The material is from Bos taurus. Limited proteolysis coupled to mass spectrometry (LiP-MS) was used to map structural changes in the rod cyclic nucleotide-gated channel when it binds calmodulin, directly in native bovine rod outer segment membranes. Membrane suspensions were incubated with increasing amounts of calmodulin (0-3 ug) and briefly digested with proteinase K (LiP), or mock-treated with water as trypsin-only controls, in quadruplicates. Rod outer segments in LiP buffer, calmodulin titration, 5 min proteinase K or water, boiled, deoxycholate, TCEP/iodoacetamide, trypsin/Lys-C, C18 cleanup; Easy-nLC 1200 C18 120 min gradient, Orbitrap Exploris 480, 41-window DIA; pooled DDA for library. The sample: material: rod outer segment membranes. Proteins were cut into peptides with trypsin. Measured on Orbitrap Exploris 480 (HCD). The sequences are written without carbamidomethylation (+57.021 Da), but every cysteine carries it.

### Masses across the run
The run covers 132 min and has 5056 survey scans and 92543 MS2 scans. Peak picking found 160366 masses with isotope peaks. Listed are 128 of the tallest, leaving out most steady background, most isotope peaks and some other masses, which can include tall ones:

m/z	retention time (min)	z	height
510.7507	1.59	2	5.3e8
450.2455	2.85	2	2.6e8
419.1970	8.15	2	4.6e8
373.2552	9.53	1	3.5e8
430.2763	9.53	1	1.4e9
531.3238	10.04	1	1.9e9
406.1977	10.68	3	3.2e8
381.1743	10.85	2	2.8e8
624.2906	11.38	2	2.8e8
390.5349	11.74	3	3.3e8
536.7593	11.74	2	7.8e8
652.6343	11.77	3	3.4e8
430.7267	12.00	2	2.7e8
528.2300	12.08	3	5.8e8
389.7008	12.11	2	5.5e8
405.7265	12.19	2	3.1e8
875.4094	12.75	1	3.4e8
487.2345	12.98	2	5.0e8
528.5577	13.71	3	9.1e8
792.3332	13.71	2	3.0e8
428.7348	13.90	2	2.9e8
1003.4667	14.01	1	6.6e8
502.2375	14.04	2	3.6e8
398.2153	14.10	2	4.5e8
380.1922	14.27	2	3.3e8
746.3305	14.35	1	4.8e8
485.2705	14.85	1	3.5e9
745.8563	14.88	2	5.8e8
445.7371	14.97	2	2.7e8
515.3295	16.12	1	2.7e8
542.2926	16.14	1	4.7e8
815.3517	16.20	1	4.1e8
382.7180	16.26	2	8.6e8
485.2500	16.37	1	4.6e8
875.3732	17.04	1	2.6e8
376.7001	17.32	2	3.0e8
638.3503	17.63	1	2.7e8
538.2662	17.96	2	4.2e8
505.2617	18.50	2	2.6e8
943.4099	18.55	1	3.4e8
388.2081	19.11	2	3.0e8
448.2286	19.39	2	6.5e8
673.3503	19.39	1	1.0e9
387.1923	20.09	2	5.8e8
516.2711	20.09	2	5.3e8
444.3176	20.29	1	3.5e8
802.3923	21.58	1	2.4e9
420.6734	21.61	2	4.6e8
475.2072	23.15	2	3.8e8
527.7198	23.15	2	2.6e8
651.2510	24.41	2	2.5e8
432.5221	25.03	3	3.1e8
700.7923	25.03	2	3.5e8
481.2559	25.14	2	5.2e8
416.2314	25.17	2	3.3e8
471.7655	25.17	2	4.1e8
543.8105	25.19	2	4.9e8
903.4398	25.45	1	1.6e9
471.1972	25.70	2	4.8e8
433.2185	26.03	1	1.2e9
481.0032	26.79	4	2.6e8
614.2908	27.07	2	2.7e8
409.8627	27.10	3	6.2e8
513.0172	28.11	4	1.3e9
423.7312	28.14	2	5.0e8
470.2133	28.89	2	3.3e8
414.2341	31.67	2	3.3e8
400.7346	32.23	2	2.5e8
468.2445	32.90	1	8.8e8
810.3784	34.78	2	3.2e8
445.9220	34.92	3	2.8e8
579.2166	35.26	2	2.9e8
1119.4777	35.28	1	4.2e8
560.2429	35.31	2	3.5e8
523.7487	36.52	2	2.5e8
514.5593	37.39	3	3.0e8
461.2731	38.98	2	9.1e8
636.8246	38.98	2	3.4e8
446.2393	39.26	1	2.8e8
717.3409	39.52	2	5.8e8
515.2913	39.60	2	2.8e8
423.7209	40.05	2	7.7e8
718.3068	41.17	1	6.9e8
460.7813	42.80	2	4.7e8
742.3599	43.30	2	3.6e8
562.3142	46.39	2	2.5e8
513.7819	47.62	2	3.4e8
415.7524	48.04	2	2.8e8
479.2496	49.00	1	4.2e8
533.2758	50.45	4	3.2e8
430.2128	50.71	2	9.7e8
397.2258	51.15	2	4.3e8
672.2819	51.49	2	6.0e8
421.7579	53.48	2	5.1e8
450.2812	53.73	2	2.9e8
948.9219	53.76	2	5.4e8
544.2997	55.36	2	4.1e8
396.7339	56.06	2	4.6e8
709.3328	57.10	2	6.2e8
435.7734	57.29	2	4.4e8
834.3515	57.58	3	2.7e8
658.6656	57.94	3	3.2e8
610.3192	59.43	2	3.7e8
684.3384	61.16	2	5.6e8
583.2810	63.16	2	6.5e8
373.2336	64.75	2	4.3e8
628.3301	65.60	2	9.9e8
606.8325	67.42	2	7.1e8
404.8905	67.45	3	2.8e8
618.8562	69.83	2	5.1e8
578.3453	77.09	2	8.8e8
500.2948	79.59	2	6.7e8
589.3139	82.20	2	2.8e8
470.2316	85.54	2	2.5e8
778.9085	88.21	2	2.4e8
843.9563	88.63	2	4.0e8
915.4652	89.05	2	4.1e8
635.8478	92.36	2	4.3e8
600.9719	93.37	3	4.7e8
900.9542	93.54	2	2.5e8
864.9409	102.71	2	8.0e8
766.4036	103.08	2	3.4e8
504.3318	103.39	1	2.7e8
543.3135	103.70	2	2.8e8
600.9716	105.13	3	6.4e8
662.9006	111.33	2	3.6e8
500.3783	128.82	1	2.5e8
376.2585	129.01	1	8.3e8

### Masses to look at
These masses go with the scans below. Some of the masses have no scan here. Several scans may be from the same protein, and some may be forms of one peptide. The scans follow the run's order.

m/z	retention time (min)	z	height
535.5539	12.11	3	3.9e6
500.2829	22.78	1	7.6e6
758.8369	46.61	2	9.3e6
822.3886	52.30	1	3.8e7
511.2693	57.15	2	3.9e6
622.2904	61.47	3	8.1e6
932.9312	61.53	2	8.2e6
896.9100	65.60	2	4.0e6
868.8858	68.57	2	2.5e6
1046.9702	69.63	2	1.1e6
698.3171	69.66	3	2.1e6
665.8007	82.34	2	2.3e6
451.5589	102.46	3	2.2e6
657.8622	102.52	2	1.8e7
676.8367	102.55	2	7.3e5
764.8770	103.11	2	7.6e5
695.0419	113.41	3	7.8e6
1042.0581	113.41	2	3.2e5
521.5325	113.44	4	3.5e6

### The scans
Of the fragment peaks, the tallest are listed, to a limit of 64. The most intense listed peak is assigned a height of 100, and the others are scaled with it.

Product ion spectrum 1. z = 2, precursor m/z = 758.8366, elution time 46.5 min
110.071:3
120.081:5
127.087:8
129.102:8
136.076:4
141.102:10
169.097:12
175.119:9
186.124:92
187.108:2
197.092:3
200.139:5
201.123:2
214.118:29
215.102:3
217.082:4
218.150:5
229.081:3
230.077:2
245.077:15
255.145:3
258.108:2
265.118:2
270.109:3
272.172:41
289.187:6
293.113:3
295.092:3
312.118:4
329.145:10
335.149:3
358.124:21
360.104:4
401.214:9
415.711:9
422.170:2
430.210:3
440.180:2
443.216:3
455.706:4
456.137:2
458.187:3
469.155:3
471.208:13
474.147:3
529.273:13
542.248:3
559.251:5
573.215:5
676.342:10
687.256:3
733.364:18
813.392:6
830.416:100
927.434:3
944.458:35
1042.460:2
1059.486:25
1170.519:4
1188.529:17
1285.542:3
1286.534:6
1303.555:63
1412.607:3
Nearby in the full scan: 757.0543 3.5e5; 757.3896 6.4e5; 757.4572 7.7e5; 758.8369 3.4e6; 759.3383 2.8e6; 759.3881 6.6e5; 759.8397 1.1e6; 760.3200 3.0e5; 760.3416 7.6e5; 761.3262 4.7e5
Peak annotations: [(830.416, "y7"), (186.124, "a2"), (1303.555, "y11"), (272.172, "y2"), (944.458, "y8"), (214.118, "b2"), (1059.486, "y9"), (733.364, "y6"), (1188.529, "y10"), (245.077, "internal-DE"), (529.273, "y4"), (676.342, "y5"), (329.145, "b3"), (415.711, "y7^2+"), (175.119, "y1"), (401.214, "y3"), (1286.534, "y11-17"), (813.392, "y7-17"), (120.081, "imm F"), (559.251, "internal-PGFQE"), (573.215, "b5"), (312.118, "b3-17"), (1170.519, "y10-18"), (217.082, "internal-DE-28"), (360.104, "internal-DED"), (197.092, "b2-17"), (927.434, "y8-17"), (255.145, "y2-17"), (1285.542, "y11-18"), (458.187, "b4"), (215.102, "internal-VD"), (474.147, "internal-DEDN"), (430.210, "internal-PGFQ"), (687.256, "b6"), (440.180, "b4-18"), (258.108, "internal-QE"), (187.108, "internal-VD-28"), (1042.460, "y9-17"), (230.077, "internal-DN")]
Top hit: NVDEDNPGFQEPR (prob. 99%)
Source protein: Rhodopsin kinase GRK1 (GRK1, P28327)

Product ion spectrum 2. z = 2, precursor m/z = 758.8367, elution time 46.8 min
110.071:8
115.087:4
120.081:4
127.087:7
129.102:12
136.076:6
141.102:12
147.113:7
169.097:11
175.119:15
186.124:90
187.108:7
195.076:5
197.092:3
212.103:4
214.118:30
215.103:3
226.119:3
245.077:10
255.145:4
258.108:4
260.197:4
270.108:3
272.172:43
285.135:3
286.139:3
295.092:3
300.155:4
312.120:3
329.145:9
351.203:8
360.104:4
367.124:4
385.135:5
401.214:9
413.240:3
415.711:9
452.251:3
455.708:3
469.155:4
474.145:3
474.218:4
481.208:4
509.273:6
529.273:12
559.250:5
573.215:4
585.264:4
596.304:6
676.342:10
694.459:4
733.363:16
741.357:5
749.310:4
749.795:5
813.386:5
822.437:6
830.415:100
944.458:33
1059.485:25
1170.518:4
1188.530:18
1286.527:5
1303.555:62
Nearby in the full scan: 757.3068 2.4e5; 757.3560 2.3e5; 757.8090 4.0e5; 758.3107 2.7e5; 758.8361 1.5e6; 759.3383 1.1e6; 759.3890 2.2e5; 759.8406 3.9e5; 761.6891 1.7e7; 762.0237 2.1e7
The same precursor as scan 1 and at about the same time. Shared peaks include scan 1's y5, y6, y7, y7^2+, y8, y9, y10 and y11.
Peak annotations: [(830.415, "y7"), (186.124, "a2"), (1303.555, "y11"), (272.172, "y2"), (944.458, "y8"), (214.118, "b2"), (1059.485, "y9"), (1188.530, "y10"), (733.363, "y6"), (175.119, "y1"), (529.273, "y4"), (245.077, "internal-DE"), (676.342, "y5"), (415.711, "y7^2+"), (329.145, "b3"), (401.214, "y3"), (187.108, "internal-VD-28"), (1286.527, "y11-17"), (559.250, "internal-PGFQE"), (813.386, "y7-17"), (120.081, "imm F"), (573.215, "b5"), (212.103, "internal-NP"), (1170.518, "y10-18"), (255.145, "y2-17"), (258.108, "internal-QE"), (360.104, "internal-DED"), (474.145, "internal-DEDN"), (197.092, "b2-17"), (312.120, "b3-17"), (215.103, "internal-VD")]
Top hit: NVDEDNPGFQEPR (prob. 99%)
Source protein: Rhodopsin kinase GRK1 (GRK1, P28327)

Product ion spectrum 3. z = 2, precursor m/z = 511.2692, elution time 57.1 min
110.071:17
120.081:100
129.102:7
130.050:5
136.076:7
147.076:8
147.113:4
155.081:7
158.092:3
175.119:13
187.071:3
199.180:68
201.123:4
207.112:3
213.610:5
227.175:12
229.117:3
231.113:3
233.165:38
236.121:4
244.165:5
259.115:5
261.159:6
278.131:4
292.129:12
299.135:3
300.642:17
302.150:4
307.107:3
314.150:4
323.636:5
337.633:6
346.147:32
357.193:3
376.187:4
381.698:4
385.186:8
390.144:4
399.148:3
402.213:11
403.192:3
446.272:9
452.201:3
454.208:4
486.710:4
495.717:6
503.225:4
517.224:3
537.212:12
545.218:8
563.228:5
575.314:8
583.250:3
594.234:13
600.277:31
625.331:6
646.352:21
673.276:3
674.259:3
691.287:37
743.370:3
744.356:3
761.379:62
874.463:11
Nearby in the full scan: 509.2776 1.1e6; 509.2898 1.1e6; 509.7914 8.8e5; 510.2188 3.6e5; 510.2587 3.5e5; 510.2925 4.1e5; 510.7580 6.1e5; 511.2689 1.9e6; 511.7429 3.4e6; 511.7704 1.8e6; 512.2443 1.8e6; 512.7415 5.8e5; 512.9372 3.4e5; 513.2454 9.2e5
Peak annotations: [(120.081, "imm F"), (761.379, "y7"), (233.165, "a2"), (646.352, "y6"), (175.119, "y1"), (874.463, "y8"), (446.272, "y4"), (575.314, "y5"), (261.159, "b2"), (376.187, "b3"), (743.370, "y7-18"), (158.092, "y1-17"), (744.356, "y7-17")]
Top hit: FLDAETVAR (prob. 99%)
Source protein: Rhodopsin kinase GRK1 (GRK1, P28327)

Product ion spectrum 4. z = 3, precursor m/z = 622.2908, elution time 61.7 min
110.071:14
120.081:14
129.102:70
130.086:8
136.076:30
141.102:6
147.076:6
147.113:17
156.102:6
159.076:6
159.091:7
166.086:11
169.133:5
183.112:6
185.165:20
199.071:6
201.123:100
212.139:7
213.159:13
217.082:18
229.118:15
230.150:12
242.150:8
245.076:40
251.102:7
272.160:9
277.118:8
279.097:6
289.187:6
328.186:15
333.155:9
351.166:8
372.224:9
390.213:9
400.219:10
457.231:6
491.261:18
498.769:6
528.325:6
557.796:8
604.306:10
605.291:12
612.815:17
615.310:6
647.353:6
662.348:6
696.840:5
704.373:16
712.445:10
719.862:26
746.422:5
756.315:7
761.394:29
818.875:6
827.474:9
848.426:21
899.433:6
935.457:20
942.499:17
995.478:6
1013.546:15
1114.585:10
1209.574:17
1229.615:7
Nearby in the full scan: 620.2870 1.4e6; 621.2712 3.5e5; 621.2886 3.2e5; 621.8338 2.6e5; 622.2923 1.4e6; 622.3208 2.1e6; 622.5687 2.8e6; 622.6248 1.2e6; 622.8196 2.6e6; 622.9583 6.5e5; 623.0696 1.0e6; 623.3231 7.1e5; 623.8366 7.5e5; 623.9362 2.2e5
Peak annotations: [(201.123, "a2"), (129.102, "y1-18"), (136.076, "imm Y"), (147.113, "y1"), (942.499, "y8"), (229.118, "b2"), (1114.585, "y10"), (712.445, "y6"), (372.224, "y3"), (827.474, "y7"), (130.086, "y1-17"), (557.796, "y10^2+"), (1229.615, "y11"), (528.325, "y4"), (818.875, "y14^2+"), (615.310, "y11^2+"), (696.840, "y12^2+")]
Top hit: DIEDYDTADDALRPQK (prob. 99%)
Source protein: Rhodopsin kinase GRK1 (GRK1, P28327)
Further peaks fit a co-eluting peptide: KTPVKEPNSENVDISSGGGVTGWK/4 at m/z 622.32, with b2 230.150, y3 390.213, y4 491.261, y6 647.353, y7 704.373, y8 761.394, y9 848.426, y10 935.457

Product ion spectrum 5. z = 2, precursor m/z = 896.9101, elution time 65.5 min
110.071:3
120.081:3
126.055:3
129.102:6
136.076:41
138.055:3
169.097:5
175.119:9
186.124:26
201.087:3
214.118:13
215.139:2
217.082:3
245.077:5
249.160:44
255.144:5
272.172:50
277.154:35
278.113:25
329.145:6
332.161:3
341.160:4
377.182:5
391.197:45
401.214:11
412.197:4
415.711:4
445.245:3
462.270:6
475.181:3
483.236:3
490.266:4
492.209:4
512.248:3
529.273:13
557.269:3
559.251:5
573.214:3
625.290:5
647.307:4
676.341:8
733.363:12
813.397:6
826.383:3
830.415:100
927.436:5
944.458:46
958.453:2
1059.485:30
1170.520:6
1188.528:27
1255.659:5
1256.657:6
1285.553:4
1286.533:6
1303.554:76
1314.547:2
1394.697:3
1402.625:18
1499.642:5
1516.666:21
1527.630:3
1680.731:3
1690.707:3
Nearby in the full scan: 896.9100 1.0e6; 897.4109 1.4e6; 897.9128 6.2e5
Against scan 2, the neutral mass is about 276.15 Da heavier. Shared peaks include scan 2's y5, y6, y7, y7^2+, y8, y9, y10 and y11. Moved by the same mass: scan 2's b2 to 490.266 (b4 here).
Peak annotations: [(830.415, "y7"), (1303.554, "y11"), (272.172, "y2"), (944.458, "y8"), (391.197, "b3"), (249.160, "a2"), (136.076, "imm Y"), (277.154, "b2"), (1059.485, "y9"), (1188.528, "y10"), (186.124, "internal-NV-28"), (278.113, "internal-YN"), (1516.666, "y13"), (1402.625, "y12"), (214.118, "internal-NV"), (529.273, "y4"), (733.363, "y6"), (401.214, "y3"), (175.119, "y1"), (676.341, "y5"), (1170.520, "y10-18"), (329.145, "internal-NVD"), (1286.533, "y11-17"), (813.397, "y7-17"), (462.270, "a4"), (559.251, "internal-PGFQE"), (255.144, "y2-17"), (245.077, "internal-DE"), (377.182, "internal-YNV"), (1499.642, "y13-17"), (927.436, "y8-17"), (490.266, "b4"), (415.711, "y7^2+"), (1285.553, "y11-18"), (492.209, "internal-YNVD"), (120.081, "imm F"), (512.248, "y4-17"), (217.082, "internal-DE-28")]
Top hit: IYNVDEDNPGFQEPR (prob. 99%)
Source protein: Rhodopsin kinase GRK1 (GRK1, P28327)

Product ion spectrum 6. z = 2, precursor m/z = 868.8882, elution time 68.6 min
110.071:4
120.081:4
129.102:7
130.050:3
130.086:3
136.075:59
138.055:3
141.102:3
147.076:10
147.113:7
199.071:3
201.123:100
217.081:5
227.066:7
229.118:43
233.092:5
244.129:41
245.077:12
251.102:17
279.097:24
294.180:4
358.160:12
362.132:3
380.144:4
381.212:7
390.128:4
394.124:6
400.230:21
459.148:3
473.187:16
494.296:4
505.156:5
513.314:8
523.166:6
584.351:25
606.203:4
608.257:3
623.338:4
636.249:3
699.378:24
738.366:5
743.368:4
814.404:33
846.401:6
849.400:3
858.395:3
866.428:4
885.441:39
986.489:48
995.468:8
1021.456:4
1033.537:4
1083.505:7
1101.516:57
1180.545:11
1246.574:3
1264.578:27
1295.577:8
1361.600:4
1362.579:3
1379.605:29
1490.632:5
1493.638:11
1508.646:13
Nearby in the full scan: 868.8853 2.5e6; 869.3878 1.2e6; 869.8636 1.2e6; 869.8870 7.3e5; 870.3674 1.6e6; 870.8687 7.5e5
Relative to scan 4, the neutral mass is about 128.09 Da lighter. The peaks in common include that scan's b2. Moved by the same mass: that scan's y3 to 244.129 (y2 here), y4 to 400.230 (y3 here), y6 to 584.351 (y5 here), y7 to 699.378 (y6 here), y8 to 814.404 (y7 here).
Peak annotations: [(201.123, "a2"), (136.075, "imm Y"), (1101.516, "y10"), (986.489, "y9"), (229.118, "b2"), (244.129, "y2"), (885.441, "y8"), (814.404, "y7"), (1379.605, "y12"), (1264.578, "y11"), (584.351, "y5"), (699.378, "y6"), (279.097, "internal-DY"), (400.230, "y3"), (251.102, "internal-DY-28"), (473.187, "b4"), (1508.646, "y13"), (358.160, "b3"), (245.077, "internal-ED"), (1493.638, "b13"), (147.076, "y1"), (513.314, "y4"), (1083.505, "y10-18"), (227.066, "internal-ED-18"), (523.166, "internal-EDYD"), (394.124, "internal-DYD"), (217.081, "internal-DT"), (1490.632, "y13-18"), (1361.600, "y12-18"), (380.144, "internal-YDT"), (362.132, "internal-YDT-18"), (608.257, "a5"), (1246.574, "y11-18"), (1362.579, "y12-17"), (130.050, "y1-17"), (199.071, "internal-DT-18"), (636.249, "b5")]
Top hit: DIEDYDTADDALRPQ (prob. 99%)
Source protein: Rhodopsin kinase GRK1 (GRK1, P28327)

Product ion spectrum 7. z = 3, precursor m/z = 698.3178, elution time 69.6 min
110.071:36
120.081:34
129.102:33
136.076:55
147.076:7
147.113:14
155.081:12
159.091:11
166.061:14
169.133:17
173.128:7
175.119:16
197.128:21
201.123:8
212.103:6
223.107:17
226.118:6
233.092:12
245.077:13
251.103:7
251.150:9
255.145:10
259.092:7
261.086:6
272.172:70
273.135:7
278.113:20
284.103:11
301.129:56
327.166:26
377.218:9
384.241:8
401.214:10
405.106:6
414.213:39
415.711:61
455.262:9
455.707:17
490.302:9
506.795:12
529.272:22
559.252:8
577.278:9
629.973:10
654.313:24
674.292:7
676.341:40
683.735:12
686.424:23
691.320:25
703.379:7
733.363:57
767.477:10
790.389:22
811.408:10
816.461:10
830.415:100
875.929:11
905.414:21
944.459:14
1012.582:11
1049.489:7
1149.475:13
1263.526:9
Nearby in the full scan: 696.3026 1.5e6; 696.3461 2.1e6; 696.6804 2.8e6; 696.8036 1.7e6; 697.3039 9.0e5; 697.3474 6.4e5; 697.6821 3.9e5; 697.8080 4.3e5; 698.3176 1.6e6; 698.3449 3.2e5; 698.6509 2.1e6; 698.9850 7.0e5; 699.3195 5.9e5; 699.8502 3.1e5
Against scan 5, this peptide measures about 300.13 Da heavier. The peaks in common include scan 5's y2, y3, y4, y5, y6, y7, y7^2+ and y8. Shifted by that mass: scan 5's b2 to 577.278 (b4 here), b3 to 691.320 (b5 here), b4 to 790.389 (b6 here).
Peak annotations: [(830.415, "y7"), (272.172, "y2"), (415.711, "y7^2+"), (733.363, "y6"), (301.129, "b2"), (136.076, "imm Y"), (676.341, "y5"), (414.213, "b3"), (110.071, "imm H"), (120.081, "imm F"), (691.320, "b5"), (529.272, "y4"), (790.389, "b6"), (905.414, "b7"), (278.113, "internal-YN"), (175.119, "y1"), (944.459, "y8"), (245.077, "internal-DE"), (1149.475, "b9"), (155.081, "internal-PG"), (401.214, "y3"), (255.145, "y2-17"), (251.150, "internal-HI"), (1263.526, "b10"), (577.278, "b4"), (559.252, "internal-PGFQE"), (273.135, "a2"), (674.292, "b5-17"), (212.103, "internal-NP")]
Top hit: YHIYNVDEDNPGFQEPR (prob. 99%)
Source protein: Rhodopsin kinase GRK1 (GRK1, P28327)

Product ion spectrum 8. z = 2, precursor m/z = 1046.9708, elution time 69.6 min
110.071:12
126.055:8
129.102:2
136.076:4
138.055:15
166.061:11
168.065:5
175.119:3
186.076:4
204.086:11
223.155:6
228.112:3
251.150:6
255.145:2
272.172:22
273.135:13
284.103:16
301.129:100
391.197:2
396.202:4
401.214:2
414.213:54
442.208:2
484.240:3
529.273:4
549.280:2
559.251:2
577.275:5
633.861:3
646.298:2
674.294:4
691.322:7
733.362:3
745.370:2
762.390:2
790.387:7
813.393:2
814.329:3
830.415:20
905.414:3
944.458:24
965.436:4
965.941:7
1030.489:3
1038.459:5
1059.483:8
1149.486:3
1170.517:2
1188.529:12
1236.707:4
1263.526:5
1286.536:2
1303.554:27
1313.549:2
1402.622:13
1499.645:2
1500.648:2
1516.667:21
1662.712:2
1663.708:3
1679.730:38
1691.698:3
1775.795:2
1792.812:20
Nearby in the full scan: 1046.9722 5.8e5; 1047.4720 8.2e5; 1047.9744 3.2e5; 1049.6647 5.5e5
The same neutral mass as scan 7, at another charge and at about the same time. Shared peaks include scan 7's b10, y1, y2, y3, y4, y6, y7 and y8.
Peak annotations: [(301.129, "b2"), (414.213, "b3"), (1679.730, "y14"), (1303.554, "y11"), (944.458, "y8"), (272.172, "y2"), (1516.667, "y13"), (1792.812, "y15"), (830.415, "y7"), (1402.622, "y12"), (273.135, "a2"), (110.071, "imm H"), (1188.529, "y10"), (1059.483, "y9"), (691.322, "b5"), (790.387, "b6"), (965.941, "y16^2+ iso1"), (223.155, "internal-HI-28"), (251.150, "internal-HI"), (1038.459, "prec-17^2+"), (1263.526, "b10"), (577.275, "b4"), (965.436, "y16^2+"), (529.273, "y4"), (674.294, "b5-17"), (136.076, "imm Y"), (396.202, "b3-18"), (175.119, "y1"), (1663.708, "y14-17 iso1"), (1149.486, "b9"), (905.414, "b7"), (733.362, "y6"), (1170.517, "y10-18"), (401.214, "y3"), (1662.712, "y14-17"), (1775.795, "y15-17"), (762.390, "a6"), (1286.536, "y11-17"), (1500.648, "y13-17 iso1"), (255.145, "y2-17"), (391.197, "internal-IYN"), (1499.645, "y13-17"), (549.280, "a4"), (559.251, "internal-PGFQE"), (813.393, "y7-17")]
Top hit: YHIYNVDEDNPGFQEPR (prob. 99%)
Source protein: Rhodopsin kinase GRK1 (GRK1, P28327)

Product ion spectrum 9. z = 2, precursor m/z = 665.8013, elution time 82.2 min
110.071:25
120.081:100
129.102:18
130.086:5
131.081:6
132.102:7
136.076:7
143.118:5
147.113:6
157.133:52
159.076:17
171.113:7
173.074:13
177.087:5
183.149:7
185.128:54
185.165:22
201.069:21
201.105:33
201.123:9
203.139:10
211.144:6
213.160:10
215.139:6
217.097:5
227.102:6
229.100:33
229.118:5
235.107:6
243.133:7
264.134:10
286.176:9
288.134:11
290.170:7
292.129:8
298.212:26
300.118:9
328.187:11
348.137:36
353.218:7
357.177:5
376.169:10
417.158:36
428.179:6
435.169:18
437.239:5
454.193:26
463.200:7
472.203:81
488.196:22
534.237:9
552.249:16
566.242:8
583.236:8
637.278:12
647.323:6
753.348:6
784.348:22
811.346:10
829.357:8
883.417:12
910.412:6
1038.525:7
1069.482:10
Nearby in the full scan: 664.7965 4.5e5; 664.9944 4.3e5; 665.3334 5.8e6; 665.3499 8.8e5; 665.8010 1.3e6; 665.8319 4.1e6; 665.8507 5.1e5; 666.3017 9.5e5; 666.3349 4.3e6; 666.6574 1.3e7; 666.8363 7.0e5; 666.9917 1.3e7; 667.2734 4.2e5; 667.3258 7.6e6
Peak annotations: [(120.081, "imm F"), (784.348, "y6"), (129.102, "y1-18"), (637.278, "y5"), (883.417, "y7"), (1069.482, "y9"), (566.242, "y4"), (147.113, "y1"), (130.086, "y1-17")]
Top hit: GGFGEVFACQMK (prob. 99%)
Source protein: Rhodopsin kinase GRK1 (GRK1, P28327)

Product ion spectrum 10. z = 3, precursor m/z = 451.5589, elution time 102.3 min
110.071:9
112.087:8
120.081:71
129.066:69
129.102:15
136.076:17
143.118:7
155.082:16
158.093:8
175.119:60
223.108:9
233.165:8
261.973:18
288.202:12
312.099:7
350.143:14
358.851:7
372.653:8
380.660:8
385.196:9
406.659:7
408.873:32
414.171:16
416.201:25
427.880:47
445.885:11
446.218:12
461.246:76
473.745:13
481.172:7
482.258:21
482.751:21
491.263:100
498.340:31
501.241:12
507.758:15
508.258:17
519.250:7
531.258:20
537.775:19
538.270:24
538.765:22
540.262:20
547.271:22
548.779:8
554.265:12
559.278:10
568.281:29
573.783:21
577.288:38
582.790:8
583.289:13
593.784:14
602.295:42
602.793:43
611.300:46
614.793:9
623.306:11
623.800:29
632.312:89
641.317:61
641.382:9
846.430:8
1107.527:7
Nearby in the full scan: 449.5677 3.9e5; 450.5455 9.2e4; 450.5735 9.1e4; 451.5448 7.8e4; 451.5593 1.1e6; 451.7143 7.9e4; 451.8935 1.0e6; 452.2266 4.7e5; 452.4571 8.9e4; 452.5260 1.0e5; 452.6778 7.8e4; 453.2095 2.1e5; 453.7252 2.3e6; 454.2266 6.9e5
Peak annotations: [(632.312, "y12-18^2+"), (120.081, "imm F"), (129.066, "b2"), (641.317, "y12^2+"), (175.119, "y1"), (427.880, "y12^3+"), (577.288, "y10^2+"), (408.873, "y11^3+"), (498.340, "y4"), (568.281, "y10-18^2+"), (540.262, "y9-17^2+"), (446.218, "prec-17^3+ iso1"), (288.202, "y2"), (445.885, "prec-17^3+"), (385.196, "y10^3+"), (112.087, "imm R-17"), (158.093, "y1-17"), (548.779, "y9^2+")]
Top hit: AGAGDGLFQPLLR, carrying a calcium ion in place of two protons (+37.947 Da) at an undetermined site (prob. 90%)
Source protein: Rhodopsin kinase GRK1 (GRK1, P28327)

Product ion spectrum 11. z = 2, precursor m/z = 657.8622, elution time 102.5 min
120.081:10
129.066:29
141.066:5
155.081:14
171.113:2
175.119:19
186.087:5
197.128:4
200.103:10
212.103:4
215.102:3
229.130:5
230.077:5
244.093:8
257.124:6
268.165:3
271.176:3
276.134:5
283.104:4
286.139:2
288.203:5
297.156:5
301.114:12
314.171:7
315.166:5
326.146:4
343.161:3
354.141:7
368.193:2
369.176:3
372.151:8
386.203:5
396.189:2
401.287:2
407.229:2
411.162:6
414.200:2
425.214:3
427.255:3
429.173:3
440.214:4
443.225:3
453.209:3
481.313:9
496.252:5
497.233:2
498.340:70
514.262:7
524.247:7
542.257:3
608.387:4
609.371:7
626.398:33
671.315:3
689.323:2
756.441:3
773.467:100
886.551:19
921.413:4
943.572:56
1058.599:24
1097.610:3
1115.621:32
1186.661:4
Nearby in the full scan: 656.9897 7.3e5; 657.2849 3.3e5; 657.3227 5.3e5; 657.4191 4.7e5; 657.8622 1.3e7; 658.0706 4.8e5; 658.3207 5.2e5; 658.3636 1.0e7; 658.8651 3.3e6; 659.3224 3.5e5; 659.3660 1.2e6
Relative to scan 10, this peptide measures about 37.95 Da lighter. Recurring here: that scan's b2, y1, y2 and y4.
Peak annotations: [(773.467, "y6"), (498.340, "y4"), (943.572, "y8"), (626.398, "y5"), (1115.621, "y10"), (129.066, "b2"), (1058.599, "y9"), (886.551, "y7"), (175.119, "y1"), (301.114, "internal-GAGD"), (200.103, "b3"), (120.081, "imm F"), (481.313, "y4-17"), (372.151, "b5"), (244.093, "internal-AGD"), (514.262, "a7"), (354.141, "b5-18"), (524.247, "b7-18"), (609.371, "y5-17"), (411.162, "b6-18"), (257.124, "b4"), (288.203, "y2"), (186.087, "internal-GAG"), (229.130, "a4"), (276.134, "internal-FQ"), (230.077, "internal-GDG"), (1186.661, "y11"), (756.441, "y6-17"), (542.257, "b7"), (671.315, "b8-18"), (343.161, "internal-GDGL"), (429.173, "b6"), (1097.610, "y10-18"), (271.176, "y2-17"), (286.139, "internal-DGL"), (689.323, "b8"), (171.113, "internal-GL"), (401.287, "y3")]
Top hit: AGAGDGLFQPLLR (prob. 99%)
Source protein: Rhodopsin kinase GRK1 (GRK1, P28327)

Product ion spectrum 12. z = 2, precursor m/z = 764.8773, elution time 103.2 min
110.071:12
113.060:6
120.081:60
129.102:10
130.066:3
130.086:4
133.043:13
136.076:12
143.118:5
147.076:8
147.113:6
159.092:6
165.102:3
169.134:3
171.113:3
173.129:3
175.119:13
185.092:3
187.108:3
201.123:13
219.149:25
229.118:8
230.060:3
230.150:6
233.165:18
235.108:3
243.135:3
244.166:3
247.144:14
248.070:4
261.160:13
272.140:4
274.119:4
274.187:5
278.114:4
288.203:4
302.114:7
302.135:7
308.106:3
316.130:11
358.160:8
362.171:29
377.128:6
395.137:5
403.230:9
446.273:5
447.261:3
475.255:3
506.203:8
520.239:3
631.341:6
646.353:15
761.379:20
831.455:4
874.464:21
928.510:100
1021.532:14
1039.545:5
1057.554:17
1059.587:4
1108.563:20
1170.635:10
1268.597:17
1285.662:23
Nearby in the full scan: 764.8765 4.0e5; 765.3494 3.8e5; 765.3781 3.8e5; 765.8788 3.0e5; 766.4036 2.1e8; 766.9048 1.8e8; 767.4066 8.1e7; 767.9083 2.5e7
Relative to scan 3, this peptide measures about 507.22 Da heavier. The peaks in common include scan 3's y1, y4, y6, y7 and y8.
Peak annotations: [(120.081, "imm F"), (874.464, "y8"), (761.379, "y7"), (1108.563, "y10"), (233.165, "a2"), (1268.597, "y11"), (646.353, "y6"), (1021.532, "y9"), (133.043, "imm C(cam)"), (261.160, "b2"), (175.119, "y1"), (302.135, "internal-AET"), (377.128, "internal-FCS-18"), (446.273, "y4"), (395.137, "internal-FCS")]
Top hit: LFCSFLDAETVAR (prob. 98%)
Source protein: Rhodopsin kinase GRK1 (GRK1, P28327)

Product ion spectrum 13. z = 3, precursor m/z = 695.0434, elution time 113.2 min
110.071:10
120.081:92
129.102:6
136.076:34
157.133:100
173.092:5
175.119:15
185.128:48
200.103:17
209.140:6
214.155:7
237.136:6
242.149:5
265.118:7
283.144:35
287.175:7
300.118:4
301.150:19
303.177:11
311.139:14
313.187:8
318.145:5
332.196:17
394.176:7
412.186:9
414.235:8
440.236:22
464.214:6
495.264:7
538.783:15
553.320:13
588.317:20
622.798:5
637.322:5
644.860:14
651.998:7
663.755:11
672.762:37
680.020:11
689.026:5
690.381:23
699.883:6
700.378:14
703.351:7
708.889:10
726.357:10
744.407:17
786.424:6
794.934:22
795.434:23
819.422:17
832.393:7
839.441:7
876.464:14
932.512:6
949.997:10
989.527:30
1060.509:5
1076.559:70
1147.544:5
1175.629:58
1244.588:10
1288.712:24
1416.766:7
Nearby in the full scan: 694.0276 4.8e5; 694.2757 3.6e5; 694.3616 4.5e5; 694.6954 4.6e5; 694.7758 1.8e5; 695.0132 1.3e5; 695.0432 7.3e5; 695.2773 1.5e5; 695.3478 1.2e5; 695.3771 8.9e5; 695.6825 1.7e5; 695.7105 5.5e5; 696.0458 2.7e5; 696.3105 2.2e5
Peak annotations: [(157.133, "a2"), (120.081, "imm F"), (1076.559, "y9"), (1175.629, "y10"), (185.128, "b2"), (283.144, "internal-FY-28"), (136.076, "imm Y"), (989.527, "y8"), (1288.712, "y11"), (795.434, "y14^2+ iso1"), (690.381, "y5"), (440.236, "y3"), (794.934, "y14^2+"), (588.317, "y10^2+"), (301.150, "internal-TAQ"), (744.407, "y13^2+"), (332.196, "b3"), (819.422, "y6"), (200.103, "internal-AQ"), (538.783, "y9^2+"), (175.119, "y1"), (876.464, "y15^2+"), (700.378, "y12-17^2+"), (644.860, "y11^2+"), (311.139, "internal-FY"), (553.320, "y4"), (303.177, "y2"), (110.071, "imm H"), (949.997, "y16^2+"), (708.889, "y12^2+"), (412.186, "internal-FYT"), (414.235, "internal-TAQI"), (313.187, "internal-AQI"), (1416.766, "y12"), (394.176, "internal-FYT-18"), (214.155, "internal-QI-28"), (495.264, "b4"), (265.118, "internal-YT"), (464.214, "internal-YTAQ"), (699.883, "y12-18^2+"), (932.512, "y7"), (786.424, "y14-17^2+"), (173.092, "internal-TA"), (242.149, "internal-QI")]
Top hit: AIFYTAQIVSGLEHLHQR (prob. 99%)
Source protein: Rhodopsin kinase GRK1 (GRK1, P28327)

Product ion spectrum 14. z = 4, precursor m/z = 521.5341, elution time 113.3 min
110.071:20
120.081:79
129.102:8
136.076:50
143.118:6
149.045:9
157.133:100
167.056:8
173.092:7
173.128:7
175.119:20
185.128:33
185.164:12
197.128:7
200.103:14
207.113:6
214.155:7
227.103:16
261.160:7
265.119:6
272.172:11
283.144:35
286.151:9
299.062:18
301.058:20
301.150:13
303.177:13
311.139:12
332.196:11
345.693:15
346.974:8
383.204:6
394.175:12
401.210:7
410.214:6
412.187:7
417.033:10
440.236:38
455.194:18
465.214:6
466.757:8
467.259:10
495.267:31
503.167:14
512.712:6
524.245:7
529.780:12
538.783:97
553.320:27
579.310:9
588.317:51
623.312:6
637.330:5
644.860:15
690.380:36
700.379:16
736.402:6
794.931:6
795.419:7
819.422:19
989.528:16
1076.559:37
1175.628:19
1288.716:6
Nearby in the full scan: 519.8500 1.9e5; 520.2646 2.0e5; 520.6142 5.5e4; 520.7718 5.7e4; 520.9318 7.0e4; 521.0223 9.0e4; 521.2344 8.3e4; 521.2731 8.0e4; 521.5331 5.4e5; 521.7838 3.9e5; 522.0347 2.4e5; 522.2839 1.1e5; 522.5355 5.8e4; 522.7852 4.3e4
Same neutral mass as scan 13, at another charge and at about the same time. Recurring here: scan 13's y8, y9, y9^2+, y10, y10^2+, y11, y11^2+ and y14^2+.
Peak annotations: [(157.133, "a2"), (538.783, "y9^2+"), (120.081, "imm F"), (588.317, "y10^2+"), (136.076, "imm Y"), (440.236, "y3"), (1076.559, "y9"), (690.380, "y5"), (283.144, "internal-FY-28"), (185.128, "b2"), (553.320, "y4"), (110.071, "imm H"), (175.119, "y1"), (819.422, "y6"), (1175.628, "y10"), (700.379, "y12-17^2+"), (989.528, "y8"), (644.860, "y11^2+"), (345.693, "y5^2+"), (200.103, "internal-AQ"), (301.150, "internal-TAQ"), (303.177, "y2"), (311.139, "internal-FY"), (529.780, "y9-18^2+"), (394.175, "internal-FYT-18"), (332.196, "b3"), (286.151, "y2-17"), (579.310, "y10-18^2+"), (466.757, "y7^2+"), (173.092, "internal-TA"), (412.187, "internal-FYT"), (401.210, "y6-18^2+"), (261.160, "internal-IF"), (265.119, "internal-YT"), (794.931, "y14^2+"), (1288.716, "y11"), (410.214, "y6^2+")]
Top hit: AIFYTAQIVSGLEHLHQR (prob. 99%)
Source protein: Rhodopsin kinase GRK1 (GRK1, P28327)

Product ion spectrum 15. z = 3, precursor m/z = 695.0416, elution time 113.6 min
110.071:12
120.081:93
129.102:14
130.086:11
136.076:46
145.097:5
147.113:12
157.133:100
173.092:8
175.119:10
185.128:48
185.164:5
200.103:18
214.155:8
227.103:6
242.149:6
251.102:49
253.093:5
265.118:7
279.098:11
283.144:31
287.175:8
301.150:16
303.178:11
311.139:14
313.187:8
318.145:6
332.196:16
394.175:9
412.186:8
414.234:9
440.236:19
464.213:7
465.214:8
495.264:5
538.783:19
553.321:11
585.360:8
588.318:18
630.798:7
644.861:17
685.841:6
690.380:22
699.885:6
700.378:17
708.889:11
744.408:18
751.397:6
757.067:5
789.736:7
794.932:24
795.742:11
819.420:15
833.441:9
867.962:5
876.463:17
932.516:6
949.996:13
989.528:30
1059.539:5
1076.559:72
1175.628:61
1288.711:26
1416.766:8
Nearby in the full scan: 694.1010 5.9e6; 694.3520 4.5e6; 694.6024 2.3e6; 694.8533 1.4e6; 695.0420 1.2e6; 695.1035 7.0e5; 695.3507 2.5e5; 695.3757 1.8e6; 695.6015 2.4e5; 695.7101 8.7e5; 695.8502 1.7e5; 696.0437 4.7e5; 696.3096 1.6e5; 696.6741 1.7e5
Same neutral mass as scan 14, at another charge and at about the same time. Recurring here: that scan's y8, y9, y9^2+, y10, y10^2+, y11, y11^2+ and y14^2+.
Peak annotations: [(157.133, "a2"), (120.081, "imm F"), (1076.559, "y9"), (1175.628, "y10"), (185.128, "b2"), (136.076, "imm Y"), (283.144, "internal-FY-28"), (989.528, "y8"), (1288.711, "y11"), (794.932, "y14^2+"), (690.380, "y5"), (440.236, "y3"), (538.783, "y9^2+"), (744.408, "y13^2+"), (200.103, "internal-AQ"), (588.318, "y10^2+"), (700.378, "y12-17^2+"), (876.463, "y15^2+"), (644.861, "y11^2+"), (332.196, "b3"), (301.150, "internal-TAQ"), (819.420, "y6"), (311.139, "internal-FY"), (949.996, "y16^2+"), (110.071, "imm H"), (708.889, "y12^2+"), (553.321, "y4"), (303.178, "y2"), (175.119, "y1"), (414.234, "internal-TAQI"), (394.175, "internal-FYT-18"), (313.187, "internal-AQI"), (412.186, "internal-FYT"), (214.155, "internal-QI-28"), (173.092, "internal-TA"), (1416.766, "y12"), (464.213, "internal-YTAQ"), (265.118, "internal-YT"), (699.885, "y12-18^2+"), (242.149, "internal-QI"), (495.264, "b4"), (1059.539, "y9-17"), (145.097, "internal-TA-28")]
Top hit: AIFYTAQIVSGLEHLHQR (prob. 99%)
Source protein: Rhodopsin kinase GRK1 (GRK1, P28327)

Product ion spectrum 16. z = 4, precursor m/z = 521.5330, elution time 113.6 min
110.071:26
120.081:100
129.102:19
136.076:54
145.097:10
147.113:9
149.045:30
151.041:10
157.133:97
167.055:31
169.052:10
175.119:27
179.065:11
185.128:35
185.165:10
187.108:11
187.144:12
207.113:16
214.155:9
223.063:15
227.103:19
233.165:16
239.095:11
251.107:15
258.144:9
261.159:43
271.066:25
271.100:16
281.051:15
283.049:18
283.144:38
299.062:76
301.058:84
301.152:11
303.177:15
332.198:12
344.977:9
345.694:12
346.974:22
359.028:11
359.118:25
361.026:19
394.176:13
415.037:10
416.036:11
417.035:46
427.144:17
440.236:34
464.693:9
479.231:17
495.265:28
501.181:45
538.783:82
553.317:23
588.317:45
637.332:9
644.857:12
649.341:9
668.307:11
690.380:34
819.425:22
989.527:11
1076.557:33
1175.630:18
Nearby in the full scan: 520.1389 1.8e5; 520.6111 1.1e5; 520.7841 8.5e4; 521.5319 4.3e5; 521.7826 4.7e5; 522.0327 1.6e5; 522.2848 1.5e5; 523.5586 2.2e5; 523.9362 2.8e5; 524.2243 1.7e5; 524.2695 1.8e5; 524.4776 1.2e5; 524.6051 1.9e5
The same neutral mass as scan 15, in a different charge state and at about the same time. Shared peaks include scan 15's y5, y6, y8, y9, y9^2+, y10, y10^2+ and y11^2+.
Peak annotations: [(120.081, "imm F"), (157.133, "a2"), (538.783, "y9^2+"), (136.076, "imm Y"), (588.317, "y10^2+"), (261.159, "internal-IF"), (185.128, "b2"), (690.380, "y5"), (440.236, "y3"), (1076.557, "y9"), (495.265, "b4"), (175.119, "y1"), (110.071, "imm H"), (553.317, "y4"), (819.425, "y6"), (1175.630, "y10"), (233.165, "internal-IF-28"), (303.177, "y2"), (332.198, "b3"), (644.857, "y11^2+"), (345.694, "y5^2+"), (301.152, "internal-TAQ"), (187.108, "internal-VS"), (989.527, "y8"), (649.341, "b6-18"), (258.144, "internal-SGL")]
Top hit: AIFYTAQIVSGLEHLHQR (prob. 99%)
Source protein: Rhodopsin kinase GRK1 (GRK1, P28327)

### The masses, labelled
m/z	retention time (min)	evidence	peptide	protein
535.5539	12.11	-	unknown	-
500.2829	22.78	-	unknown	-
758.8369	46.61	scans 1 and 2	NVDEDNPGFQEPR	GRK1
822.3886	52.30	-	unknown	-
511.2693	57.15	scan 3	FLDAETVAR	GRK1
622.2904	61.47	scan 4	DIEDYDTADDALRPQK	GRK1
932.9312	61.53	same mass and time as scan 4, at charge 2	DIEDYDTADDALRPQK	GRK1
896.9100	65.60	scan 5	IYNVDEDNPGFQEPR	GRK1
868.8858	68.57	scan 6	DIEDYDTADDALRPQ	GRK1
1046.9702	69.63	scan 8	YHIYNVDEDNPGFQEPR	GRK1
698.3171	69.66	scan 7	YHIYNVDEDNPGFQEPR	GRK1
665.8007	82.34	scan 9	GGFGEVFACQMK	GRK1
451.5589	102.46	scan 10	AGAGDGLFQPLLR and a calcium ion in place of two protons (+37.947 Da), position not fixed by the fragments	GRK1
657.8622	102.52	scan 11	AGAGDGLFQPLLR	GRK1
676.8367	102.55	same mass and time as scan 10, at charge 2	AGAGDGLFQPLLR + a calcium ion in place of two protons (+37.947 Da) (site open)	GRK1
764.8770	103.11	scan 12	LFCSFLDAETVAR	GRK1
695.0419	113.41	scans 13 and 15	AIFYTAQIVSGLEHLHQR	GRK1
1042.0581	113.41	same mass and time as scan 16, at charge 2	AIFYTAQIVSGLEHLHQR	GRK1
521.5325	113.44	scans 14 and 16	AIFYTAQIVSGLEHLHQR	GRK1

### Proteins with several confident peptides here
- Scans 1, 2, 3, 4, 5, 6, 7, 8, 9, 10, 11, 12, 13, 14, 15 and 16: 10 peptides of Rhodopsin kinase GRK1 (GRK1, P28327). These scans cover residues 91-106, 121-133, 136-148, 196-207 and 274-308 of its 561 residues.